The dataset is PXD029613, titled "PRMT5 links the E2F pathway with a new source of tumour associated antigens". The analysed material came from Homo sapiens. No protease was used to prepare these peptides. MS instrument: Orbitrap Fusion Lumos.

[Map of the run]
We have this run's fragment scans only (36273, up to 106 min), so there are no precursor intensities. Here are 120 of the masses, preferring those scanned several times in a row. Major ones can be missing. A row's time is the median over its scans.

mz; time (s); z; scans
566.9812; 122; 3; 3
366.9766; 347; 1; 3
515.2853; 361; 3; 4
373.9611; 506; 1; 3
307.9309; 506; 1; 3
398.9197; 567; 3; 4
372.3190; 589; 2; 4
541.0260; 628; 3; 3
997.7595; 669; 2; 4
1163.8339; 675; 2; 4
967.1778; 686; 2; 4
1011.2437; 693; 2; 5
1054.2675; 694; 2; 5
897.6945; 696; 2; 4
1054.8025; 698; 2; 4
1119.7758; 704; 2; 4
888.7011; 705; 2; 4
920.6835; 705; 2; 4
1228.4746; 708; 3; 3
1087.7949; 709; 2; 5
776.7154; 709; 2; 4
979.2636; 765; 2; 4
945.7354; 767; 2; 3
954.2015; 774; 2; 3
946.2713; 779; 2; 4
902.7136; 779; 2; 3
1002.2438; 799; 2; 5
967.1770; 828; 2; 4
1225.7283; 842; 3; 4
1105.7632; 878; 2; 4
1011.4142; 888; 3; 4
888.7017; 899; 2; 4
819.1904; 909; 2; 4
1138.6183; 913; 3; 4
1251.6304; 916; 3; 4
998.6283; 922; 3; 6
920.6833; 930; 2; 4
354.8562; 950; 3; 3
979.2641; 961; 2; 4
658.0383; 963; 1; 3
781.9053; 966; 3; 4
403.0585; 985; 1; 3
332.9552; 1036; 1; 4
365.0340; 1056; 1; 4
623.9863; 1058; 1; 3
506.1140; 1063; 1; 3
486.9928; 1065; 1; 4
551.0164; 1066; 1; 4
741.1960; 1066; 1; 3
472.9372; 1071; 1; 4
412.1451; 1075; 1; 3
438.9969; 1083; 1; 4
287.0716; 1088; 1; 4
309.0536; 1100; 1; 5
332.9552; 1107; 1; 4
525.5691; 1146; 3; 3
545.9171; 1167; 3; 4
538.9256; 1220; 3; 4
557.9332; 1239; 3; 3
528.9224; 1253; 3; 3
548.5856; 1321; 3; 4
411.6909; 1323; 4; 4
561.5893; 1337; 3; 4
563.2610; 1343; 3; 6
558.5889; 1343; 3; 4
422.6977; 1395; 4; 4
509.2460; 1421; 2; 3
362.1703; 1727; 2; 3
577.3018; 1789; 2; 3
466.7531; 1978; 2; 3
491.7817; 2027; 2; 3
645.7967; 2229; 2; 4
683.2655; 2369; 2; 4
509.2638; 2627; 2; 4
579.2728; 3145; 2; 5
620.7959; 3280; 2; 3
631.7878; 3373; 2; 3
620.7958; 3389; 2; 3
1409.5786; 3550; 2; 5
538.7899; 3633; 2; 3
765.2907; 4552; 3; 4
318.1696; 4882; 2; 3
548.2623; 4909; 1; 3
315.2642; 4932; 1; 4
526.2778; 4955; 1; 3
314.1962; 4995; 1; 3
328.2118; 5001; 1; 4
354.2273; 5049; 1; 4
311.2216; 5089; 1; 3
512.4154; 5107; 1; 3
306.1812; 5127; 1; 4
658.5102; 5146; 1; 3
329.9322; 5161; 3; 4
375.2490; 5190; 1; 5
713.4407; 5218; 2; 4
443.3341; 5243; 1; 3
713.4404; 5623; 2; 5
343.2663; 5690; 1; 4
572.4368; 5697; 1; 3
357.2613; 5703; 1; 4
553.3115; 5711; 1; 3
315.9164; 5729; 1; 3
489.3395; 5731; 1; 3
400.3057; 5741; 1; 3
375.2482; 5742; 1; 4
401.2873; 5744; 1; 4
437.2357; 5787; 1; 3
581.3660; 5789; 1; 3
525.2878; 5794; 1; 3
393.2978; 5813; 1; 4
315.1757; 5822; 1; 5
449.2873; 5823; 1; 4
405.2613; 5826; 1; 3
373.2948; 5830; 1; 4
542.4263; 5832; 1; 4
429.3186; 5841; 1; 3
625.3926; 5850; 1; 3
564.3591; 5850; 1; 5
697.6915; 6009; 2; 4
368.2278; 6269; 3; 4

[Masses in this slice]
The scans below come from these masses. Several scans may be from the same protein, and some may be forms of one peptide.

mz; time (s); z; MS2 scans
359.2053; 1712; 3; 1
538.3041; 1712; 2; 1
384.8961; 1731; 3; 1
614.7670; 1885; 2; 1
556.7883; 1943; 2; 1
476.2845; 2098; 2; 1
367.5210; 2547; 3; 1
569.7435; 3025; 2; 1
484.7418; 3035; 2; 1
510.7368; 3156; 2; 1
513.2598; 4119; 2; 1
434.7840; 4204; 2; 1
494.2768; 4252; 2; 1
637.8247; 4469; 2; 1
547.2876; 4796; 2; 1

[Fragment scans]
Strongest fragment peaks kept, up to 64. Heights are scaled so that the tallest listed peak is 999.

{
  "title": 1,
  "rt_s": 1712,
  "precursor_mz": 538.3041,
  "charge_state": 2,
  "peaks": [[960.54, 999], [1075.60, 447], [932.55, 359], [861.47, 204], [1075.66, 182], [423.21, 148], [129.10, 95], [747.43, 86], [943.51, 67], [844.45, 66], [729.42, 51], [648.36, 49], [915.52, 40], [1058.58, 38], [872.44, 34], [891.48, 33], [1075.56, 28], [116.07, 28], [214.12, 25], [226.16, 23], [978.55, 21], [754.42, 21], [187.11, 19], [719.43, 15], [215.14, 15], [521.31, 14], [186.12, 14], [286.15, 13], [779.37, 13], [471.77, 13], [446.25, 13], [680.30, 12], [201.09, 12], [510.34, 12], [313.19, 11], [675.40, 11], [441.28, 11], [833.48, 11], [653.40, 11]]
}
Assignments:
ion	m/z
y1	116.07
internal-VN-28	186.12
internal-VN	214.12
y2	215.14
internal-PK	226.16
b2	286.15
internal-VNV	313.19
b3	423.21
internal-KVNV	441.28
b8-18^2+	471.77
b5	648.36
y6	653.40
a6	719.43
b6-18	729.42
b6	747.43
a7	833.48
b7-17	844.45
b7	861.47
a8	932.55
b8-17	943.51
b8	960.54
p	1075.60
Peptide matches: {"REHPKVNVP": 0.99}

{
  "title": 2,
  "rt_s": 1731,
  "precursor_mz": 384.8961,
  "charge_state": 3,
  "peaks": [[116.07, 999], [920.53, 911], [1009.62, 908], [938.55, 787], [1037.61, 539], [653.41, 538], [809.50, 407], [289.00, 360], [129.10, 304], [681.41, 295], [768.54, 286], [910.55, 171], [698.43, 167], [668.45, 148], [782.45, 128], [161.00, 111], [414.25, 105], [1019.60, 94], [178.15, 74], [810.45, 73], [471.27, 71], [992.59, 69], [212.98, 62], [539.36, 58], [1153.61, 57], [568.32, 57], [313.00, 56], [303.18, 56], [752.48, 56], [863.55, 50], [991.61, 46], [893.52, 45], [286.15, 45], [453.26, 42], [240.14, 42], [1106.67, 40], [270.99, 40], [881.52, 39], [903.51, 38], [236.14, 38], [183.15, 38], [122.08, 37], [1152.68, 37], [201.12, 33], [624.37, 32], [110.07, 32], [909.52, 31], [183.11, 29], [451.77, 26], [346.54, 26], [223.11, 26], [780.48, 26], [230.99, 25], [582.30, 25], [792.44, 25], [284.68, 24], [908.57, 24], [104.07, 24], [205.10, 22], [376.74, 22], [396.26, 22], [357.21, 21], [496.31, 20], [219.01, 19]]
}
Assignments:
ion	m/z
y1	116.07
b4^2+	236.14
b2	286.15
internal-KEV	357.21
internal-KGPI	396.26
b3	414.25
b4-18	453.26
b4	471.27
b5	568.32
a6	653.41
b6	681.41
b7	809.50
a8	910.55
b8-18	920.53
b8	938.55
a9	1009.62
b9-18	1019.60
b9	1037.61
p	1152.68
Peptide matches: {"REKGPIKEVP": 0.99}

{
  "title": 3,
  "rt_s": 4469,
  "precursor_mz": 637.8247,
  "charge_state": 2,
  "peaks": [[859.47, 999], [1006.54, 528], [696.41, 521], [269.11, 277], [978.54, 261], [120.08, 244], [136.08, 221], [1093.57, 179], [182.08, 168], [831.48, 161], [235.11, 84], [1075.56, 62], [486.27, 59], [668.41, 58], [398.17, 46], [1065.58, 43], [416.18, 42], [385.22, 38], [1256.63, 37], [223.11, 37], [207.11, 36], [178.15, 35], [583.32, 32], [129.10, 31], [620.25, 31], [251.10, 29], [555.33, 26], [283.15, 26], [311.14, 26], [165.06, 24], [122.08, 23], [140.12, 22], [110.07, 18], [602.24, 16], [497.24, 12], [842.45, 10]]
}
Assignments:
ion	m/z
Imm-F	120.08
Imm-Y	136.08
y1	182.08
internal-FS-28	207.11
internal-FS	235.11
y2-18	251.10
y2	269.11
internal-YF-28	283.15
internal-YF	311.14
b3	385.22
y3-18	398.17
y3	416.18
b4	486.27
a5	555.33
b5	583.32
a6	668.41
b6	696.41
a7	831.48
b7-17	842.45
b7	859.47
a8	978.54
b8	1006.54
a9	1065.58
b9-18	1075.56
b9	1093.57
Peptide matches: {"RLDTPLYFSY": 0.99}

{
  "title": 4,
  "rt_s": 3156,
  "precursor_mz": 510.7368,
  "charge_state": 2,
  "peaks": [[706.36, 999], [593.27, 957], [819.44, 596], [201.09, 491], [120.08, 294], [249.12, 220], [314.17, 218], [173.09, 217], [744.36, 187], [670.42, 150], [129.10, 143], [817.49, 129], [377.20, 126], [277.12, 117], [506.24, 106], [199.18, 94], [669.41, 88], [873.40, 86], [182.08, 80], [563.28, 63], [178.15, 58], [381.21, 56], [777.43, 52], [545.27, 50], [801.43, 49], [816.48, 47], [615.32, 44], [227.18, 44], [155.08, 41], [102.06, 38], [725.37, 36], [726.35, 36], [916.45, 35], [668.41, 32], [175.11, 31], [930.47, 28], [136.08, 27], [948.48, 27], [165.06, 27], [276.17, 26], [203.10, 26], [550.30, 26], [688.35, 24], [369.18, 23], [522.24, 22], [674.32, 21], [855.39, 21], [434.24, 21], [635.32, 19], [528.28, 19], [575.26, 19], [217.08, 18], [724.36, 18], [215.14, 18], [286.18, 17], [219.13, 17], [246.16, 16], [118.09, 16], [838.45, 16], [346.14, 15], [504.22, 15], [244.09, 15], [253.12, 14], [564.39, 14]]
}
Assignments:
ion	m/z
Imm-E	102.06
Imm-F	120.08
Imm-Y	136.08
y1	182.08
a2	249.12
y2	253.12
b2	277.12
y3	381.21
y4	528.28
y5	615.32
y6-18	726.35
y6	744.36
y7-18	855.39
y7	873.40
Peptide matches: {"FEESFKAY": 0.99}
Likely interfering peptide: AEILSEMRA (2+), giving b2 201.09, y2 246.16, b3 314.17, y3 377.20, y4 506.24, y5 593.27, y6 706.36, y7 819.44, b8 930.47, y8 948.48

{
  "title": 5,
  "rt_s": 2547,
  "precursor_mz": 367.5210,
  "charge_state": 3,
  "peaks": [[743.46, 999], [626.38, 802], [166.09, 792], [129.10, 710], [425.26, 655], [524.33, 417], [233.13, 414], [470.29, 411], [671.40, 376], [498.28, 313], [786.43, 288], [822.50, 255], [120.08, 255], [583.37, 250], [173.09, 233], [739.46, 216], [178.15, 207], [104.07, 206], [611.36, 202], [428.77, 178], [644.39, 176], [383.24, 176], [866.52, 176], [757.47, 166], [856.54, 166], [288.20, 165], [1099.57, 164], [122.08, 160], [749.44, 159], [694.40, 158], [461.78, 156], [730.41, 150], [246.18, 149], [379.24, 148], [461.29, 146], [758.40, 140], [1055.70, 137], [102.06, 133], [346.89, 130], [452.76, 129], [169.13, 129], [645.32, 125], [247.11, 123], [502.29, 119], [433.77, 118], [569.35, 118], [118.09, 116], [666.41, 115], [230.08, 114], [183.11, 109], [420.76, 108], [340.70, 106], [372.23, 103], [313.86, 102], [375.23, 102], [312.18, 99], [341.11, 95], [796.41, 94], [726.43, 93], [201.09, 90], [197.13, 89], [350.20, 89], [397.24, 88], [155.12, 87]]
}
Assignments:
ion	m/z
Imm-E	102.06
Imm-F	120.08
a2	173.09
b2	201.09
y2	288.20
y3	425.26
y4	524.33
y5	671.40
y6	786.43
Peptide matches: {"AENDFVHRI": 0.99}

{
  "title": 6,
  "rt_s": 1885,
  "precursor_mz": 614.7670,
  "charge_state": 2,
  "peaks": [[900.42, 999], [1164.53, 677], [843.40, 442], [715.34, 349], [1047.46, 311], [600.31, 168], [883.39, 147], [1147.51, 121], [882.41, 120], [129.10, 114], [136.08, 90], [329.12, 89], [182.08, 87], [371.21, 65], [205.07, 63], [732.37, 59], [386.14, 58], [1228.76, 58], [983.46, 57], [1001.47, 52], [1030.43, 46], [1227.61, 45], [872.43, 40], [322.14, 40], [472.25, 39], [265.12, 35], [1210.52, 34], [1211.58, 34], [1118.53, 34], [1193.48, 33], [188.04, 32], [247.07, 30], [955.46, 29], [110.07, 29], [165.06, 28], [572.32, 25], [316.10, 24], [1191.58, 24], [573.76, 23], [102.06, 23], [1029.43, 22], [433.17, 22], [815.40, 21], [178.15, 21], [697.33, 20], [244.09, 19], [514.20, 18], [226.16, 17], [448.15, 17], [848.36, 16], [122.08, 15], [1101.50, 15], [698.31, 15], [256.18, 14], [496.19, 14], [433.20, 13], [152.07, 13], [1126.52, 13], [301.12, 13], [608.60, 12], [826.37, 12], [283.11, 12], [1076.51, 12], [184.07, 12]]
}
Assignments:
ion	m/z
Imm-Y	136.08
y1	182.08
internal-GM(ox)	205.07
internal-QD	244.09
b2	256.18
y2-64	265.12
internal-DQG	301.12
y3-64	322.14
y2	329.12
b3	371.21
y3	386.14
internal-DQGM(ox)	448.15
b4	472.25
y4-18	496.19
y4	514.20
a5	572.32
b5	600.31
b6-18	697.33
b6-17	698.31
b6	715.34
a7	815.40
b7-17	826.37
b7	843.40
a8	872.43
b8-18	882.41
b8-17	883.39
b8	900.42
b9-64	983.46
b9-17	1030.43
b9	1047.46
Peptide matches: {"RVDTQDQGM(ox)Y": 0.99}

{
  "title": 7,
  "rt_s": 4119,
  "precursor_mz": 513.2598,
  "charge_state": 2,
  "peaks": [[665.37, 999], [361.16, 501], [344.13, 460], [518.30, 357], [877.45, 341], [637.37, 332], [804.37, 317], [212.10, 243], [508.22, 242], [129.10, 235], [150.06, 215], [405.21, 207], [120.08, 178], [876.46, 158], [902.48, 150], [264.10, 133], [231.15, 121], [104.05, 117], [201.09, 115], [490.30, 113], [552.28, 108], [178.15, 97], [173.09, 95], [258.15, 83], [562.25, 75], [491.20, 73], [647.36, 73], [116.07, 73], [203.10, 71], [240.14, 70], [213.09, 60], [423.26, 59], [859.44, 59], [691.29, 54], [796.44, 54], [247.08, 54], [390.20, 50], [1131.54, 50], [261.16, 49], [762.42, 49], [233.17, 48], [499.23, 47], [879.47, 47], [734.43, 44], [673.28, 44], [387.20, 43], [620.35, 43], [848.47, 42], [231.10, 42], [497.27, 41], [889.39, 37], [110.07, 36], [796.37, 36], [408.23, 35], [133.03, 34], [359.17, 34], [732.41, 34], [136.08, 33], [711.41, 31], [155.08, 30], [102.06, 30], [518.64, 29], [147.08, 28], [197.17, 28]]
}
Assignments:
ion	m/z
Imm-E	102.06
Imm-M	104.05
Imm-F	120.08
y1	150.06
internal-PN	212.10
internal-FI-28	233.17
b2-18	240.14
y2-17	247.08
b2	258.15
internal-FI	261.16
y2	264.10
y3-17	344.13
internal-FPN	359.17
y3	361.16
b3-18	387.20
internal-EFI	390.20
b3	405.21
internal-FIF	408.23
a4	490.30
y4-17	491.20
y4	508.22
b4	518.30
a5	637.37
b5-18	647.36
b5	665.37
a6	734.43
b6	762.42
a7	848.47
b7-17	859.44
b7	876.46
Peptide matches: {"KEFIFPNM": 0.99}

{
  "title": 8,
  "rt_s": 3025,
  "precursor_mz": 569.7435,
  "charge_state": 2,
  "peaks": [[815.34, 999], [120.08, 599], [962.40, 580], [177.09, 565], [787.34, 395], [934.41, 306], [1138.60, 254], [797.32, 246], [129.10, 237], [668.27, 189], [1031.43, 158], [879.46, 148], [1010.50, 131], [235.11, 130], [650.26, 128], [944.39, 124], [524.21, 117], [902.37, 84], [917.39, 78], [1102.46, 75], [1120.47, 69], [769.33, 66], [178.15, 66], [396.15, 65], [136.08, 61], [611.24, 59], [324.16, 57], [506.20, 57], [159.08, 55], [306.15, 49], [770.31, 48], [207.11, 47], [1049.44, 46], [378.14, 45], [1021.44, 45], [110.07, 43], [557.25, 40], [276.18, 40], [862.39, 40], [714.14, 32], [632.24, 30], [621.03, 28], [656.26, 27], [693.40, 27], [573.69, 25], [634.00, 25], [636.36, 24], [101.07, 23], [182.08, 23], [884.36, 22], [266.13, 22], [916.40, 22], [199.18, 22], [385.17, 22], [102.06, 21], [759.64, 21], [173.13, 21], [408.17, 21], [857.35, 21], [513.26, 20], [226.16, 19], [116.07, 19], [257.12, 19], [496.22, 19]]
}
Assignments:
ion	m/z
Imm-Q	101.07
a1	102.06
Imm-H	110.07
Imm-F	120.08
y2-18	159.08
y2	177.09
internal-FS-28	207.11
internal-FS	235.11
internal-HQ	266.13
y3-18	306.15
y3	324.16
b3-18	378.14
b3	396.15
b7^2+	408.17
y9-18^2+	496.22
b4-18	506.20
b4	524.21
b5	611.24
b6-18	650.26
b6	668.27
a7	787.34
b7-18	797.32
b7	815.34
y8-18	862.39
a8	934.41
b8-18	944.39
b8	962.40
a9	1021.44
b9-18	1031.43
b9	1049.44
Peptide matches: {"EEHQSGFFSA": 0.99}

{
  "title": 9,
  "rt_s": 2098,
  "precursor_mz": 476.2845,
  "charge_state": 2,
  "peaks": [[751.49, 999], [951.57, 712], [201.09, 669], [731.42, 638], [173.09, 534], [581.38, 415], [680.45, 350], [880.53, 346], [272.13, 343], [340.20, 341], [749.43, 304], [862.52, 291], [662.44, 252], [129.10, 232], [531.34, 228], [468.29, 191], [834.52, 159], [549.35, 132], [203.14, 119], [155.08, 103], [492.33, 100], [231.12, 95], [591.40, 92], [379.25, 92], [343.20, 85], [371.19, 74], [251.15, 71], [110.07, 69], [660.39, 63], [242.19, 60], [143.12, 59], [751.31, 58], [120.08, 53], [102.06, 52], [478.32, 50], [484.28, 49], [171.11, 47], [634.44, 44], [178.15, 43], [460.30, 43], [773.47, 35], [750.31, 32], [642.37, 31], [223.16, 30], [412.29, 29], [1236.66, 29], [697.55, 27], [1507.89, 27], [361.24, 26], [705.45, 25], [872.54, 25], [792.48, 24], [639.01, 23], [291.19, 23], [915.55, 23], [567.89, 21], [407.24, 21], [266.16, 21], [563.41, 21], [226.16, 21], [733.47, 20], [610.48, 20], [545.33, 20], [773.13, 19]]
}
Assignments:
ion	m/z
Imm-E	102.06
Imm-H	110.07
internal-AV-28	143.12
internal-AV	171.11
a2	173.09
b2	201.09
y2	203.14
internal-HI-28	223.16
internal-LK	242.19
internal-HI	251.15
internal-KH	266.16
b3	272.13
y5^2+	291.19
y3	340.20
a4	343.20
b4	371.19
internal-LKH	379.25
internal-AVLK	412.29
y4	468.29
internal-VLKH	478.32
b5	484.28
internal-LKHI	492.33
y5	581.38
y6	680.45
b7-18	731.42
b7	749.43
y7	751.49
a8	834.52
b8	862.52
y8	880.53
p	951.57
Peptide matches: {"AEAVLKHIA": 0.99}

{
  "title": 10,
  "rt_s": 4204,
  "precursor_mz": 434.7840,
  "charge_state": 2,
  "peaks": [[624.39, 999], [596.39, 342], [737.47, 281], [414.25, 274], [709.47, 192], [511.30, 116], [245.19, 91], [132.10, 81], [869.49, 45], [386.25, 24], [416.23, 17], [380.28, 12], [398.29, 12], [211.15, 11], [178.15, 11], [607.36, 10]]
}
Assignments:
ion	m/z
y1	132.10
internal-LP	211.15
y2	245.19
a4	386.25
b4	414.25
b5	511.30
a6	596.39
b6-17	607.36
b6	624.39
a7	709.47
b7	737.47
Peptide matches: {"RSGLPLLL": 0.55, "RGSLPLLL": 0.45}
Another sequence also explains some of the peaks.

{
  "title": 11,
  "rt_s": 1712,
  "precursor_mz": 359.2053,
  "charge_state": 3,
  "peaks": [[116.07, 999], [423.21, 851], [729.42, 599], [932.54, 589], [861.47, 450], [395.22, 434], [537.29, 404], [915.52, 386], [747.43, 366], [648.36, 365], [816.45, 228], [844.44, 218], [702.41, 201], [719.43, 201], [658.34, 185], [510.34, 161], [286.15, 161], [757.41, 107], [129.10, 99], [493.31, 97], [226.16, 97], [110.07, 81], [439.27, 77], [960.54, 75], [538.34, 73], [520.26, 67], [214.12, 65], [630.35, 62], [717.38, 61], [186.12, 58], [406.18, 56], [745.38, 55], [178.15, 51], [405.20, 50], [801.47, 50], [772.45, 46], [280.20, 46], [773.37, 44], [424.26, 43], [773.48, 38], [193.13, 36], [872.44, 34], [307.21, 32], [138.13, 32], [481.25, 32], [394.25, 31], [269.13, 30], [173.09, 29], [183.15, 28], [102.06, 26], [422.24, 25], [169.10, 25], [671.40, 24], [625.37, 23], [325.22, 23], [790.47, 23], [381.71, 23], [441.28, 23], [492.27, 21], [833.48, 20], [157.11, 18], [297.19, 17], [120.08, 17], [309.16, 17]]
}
The same neutral mass as scan 1, in a different charge state and at about the same time. Shared peaks include that scan's b2, b3, b5, b6, b7, b8 and y1.
Assignments:
ion	m/z
Imm-E	102.06
Imm-H	110.07
y1	116.07
internal-VN-28	186.12
internal-VN	214.12
internal-PK	226.16
b2-17	269.13
b2	286.15
internal-PKV	325.22
a3	395.22
b3-18	405.20
b3-17	406.18
b3	423.21
internal-PKVN	439.27
internal-KVNV	441.28
a4	492.27
b4	520.26
internal-PKVNV	538.34
b5-18	630.35
b5	648.36
a6	719.43
b6-18	729.42
b6	747.43
a7	833.48
b7-17	844.44
b7	861.47
a8	932.54
b8	960.54
Peptide matches: {"REHPKVNVP": 0.99}

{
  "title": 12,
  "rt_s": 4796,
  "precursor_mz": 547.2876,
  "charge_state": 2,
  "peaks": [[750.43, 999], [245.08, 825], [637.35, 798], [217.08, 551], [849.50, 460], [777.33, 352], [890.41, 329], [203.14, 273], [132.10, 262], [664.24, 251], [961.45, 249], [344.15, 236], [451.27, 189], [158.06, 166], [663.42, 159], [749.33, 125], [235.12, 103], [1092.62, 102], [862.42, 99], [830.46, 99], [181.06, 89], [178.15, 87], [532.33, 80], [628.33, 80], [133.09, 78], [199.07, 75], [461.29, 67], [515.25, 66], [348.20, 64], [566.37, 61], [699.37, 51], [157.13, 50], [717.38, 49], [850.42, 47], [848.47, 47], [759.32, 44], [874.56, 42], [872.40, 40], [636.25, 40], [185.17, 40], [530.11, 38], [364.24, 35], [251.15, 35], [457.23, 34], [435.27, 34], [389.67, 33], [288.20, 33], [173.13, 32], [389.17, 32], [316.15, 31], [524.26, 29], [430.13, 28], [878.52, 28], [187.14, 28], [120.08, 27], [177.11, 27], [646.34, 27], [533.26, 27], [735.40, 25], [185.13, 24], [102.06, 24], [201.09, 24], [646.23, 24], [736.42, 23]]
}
Assignments:
ion	m/z
Imm-E	102.06
y1	132.10
a2	217.08
b2	245.08
y2	288.20
a3	316.15
b3	344.15
y3	451.27
b4	457.23
y4	637.35
y5	750.43
y6	849.50
Peptide matches: {"DEVLWYRL": 0.99}

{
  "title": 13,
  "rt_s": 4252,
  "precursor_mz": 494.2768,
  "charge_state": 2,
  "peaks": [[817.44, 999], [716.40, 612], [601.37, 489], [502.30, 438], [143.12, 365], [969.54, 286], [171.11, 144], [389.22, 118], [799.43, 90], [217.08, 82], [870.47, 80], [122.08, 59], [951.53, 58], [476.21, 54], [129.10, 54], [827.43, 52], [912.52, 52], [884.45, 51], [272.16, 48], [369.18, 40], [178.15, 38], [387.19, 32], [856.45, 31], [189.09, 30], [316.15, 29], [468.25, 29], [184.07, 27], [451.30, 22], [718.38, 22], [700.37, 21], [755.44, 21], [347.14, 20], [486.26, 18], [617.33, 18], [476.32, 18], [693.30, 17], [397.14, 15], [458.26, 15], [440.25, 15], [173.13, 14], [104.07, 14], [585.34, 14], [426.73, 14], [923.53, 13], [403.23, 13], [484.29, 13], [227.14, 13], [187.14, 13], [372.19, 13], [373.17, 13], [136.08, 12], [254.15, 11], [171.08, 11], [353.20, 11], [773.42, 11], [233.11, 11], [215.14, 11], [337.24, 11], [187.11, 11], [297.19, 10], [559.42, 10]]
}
Assignments:
ion	m/z
a2	143.12
b2	171.11
internal-LT-28	187.14
internal-TD-28	189.09
internal-LT	215.14
internal-TD	217.08
y2	233.11
b3-18	254.15
b3	272.16
internal-TDV	316.15
b4-18	369.18
y3-17	372.19
b4	387.19
y3	389.22
b8-18^2+	426.73
a5	458.26
b5-18	468.25
y4-18	484.29
b5	486.26
y4	502.30
y5	601.37
y6	716.40
b7	755.44
y7-18	799.43
y7	817.44
b8	870.47
y8-18	912.52
Peptide matches: {"GLTDVIRDV": 0.99}

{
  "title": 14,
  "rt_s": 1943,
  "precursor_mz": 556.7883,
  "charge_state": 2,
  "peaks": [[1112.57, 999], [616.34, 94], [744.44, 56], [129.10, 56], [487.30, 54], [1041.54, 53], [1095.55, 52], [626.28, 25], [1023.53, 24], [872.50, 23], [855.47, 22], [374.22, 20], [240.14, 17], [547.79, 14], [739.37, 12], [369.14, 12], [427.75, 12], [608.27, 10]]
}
Assignments:
ion	m/z
y3	374.22
y8-18^2+	427.75
y4	487.30
p-18^2+	547.79
b6-18	608.27
y5	616.34
b6	626.28
b7	739.37
y8-17	855.47
y8	872.50
b9	1023.53
p	1112.57
Peptide matches: {"(pyro)-QEGKAELQRA": 0.85, "(pyro)-QEGAKELQRA": 0.15}
The order of two neighbouring residues is in doubt.

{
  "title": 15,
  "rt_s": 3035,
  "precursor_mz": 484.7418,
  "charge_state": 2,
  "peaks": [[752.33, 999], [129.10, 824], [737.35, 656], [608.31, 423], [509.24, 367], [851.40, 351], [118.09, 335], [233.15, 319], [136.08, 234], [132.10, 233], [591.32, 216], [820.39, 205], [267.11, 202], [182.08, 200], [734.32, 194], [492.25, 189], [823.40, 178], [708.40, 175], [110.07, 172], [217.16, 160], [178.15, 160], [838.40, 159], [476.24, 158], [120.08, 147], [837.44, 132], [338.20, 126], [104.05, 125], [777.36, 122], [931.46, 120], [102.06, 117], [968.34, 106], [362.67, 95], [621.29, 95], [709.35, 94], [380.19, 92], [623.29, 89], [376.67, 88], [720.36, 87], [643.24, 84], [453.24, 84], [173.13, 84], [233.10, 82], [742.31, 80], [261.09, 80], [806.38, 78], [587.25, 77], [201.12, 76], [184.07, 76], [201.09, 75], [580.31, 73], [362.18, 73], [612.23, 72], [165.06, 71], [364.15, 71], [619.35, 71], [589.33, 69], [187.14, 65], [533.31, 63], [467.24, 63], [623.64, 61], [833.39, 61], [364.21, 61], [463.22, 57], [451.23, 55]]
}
Assignments:
ion	m/z
Imm-E	102.06
Imm-M	104.05
y1	118.09
Imm-F	120.08
y2	217.16
a2	233.10
b2	261.09
internal-SFE	364.15
b6^2+	376.67
internal-SFEV	463.22
internal-EKSF	492.25
b5	623.29
y6	708.40
b6-18	734.32
b6	752.33
a7	823.40
b7-18	833.39
y7	837.44
b7	851.40
Peptide matches: {"MEKSFEVV": 0.99}

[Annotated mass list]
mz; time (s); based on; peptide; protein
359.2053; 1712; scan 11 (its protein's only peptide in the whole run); REHPKVNVP; NUCB1 (rests on one peptide)
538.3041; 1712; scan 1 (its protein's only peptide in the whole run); REHPKVNVP; NUCB1 (rests on one peptide)
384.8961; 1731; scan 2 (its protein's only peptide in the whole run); REKGPIKEVP; CSAG2 (rests on one peptide)
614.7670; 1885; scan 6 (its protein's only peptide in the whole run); RVDTQDQGM(ox)Y; ARFGEF1 (rests on one peptide)
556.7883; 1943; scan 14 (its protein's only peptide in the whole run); (pyro)-QEGKAELQRA; MYH3 (or a close relative) (rests on one peptide)
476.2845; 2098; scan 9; AEAVLKHIA; UBA6
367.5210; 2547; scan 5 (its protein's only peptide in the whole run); AENDFVHRI; R3HCC1 (rests on one peptide)
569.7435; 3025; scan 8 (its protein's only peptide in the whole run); EEHQSGFFSA; ARMH3 (rests on one peptide)
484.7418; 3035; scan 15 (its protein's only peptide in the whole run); MEKSFEVV; CDV3 (rests on one peptide)
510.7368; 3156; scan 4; FEESFKAY; XAB2
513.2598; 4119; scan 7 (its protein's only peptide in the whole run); KEFIFPNM; TOB1 (rests on one peptide)
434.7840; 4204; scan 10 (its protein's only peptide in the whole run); RSGLPLLL (uncertain); ZFYVE9, if the peptide is right (rests on one peptide)
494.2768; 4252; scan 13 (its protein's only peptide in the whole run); GLTDVIRDV; FBXL18 (rests on one peptide)
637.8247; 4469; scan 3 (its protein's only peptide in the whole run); RLDTPLYFSY; P3H1 (rests on one peptide)
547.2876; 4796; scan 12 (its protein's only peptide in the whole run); DEVLWYRL; FBXW8 (rests on one peptide)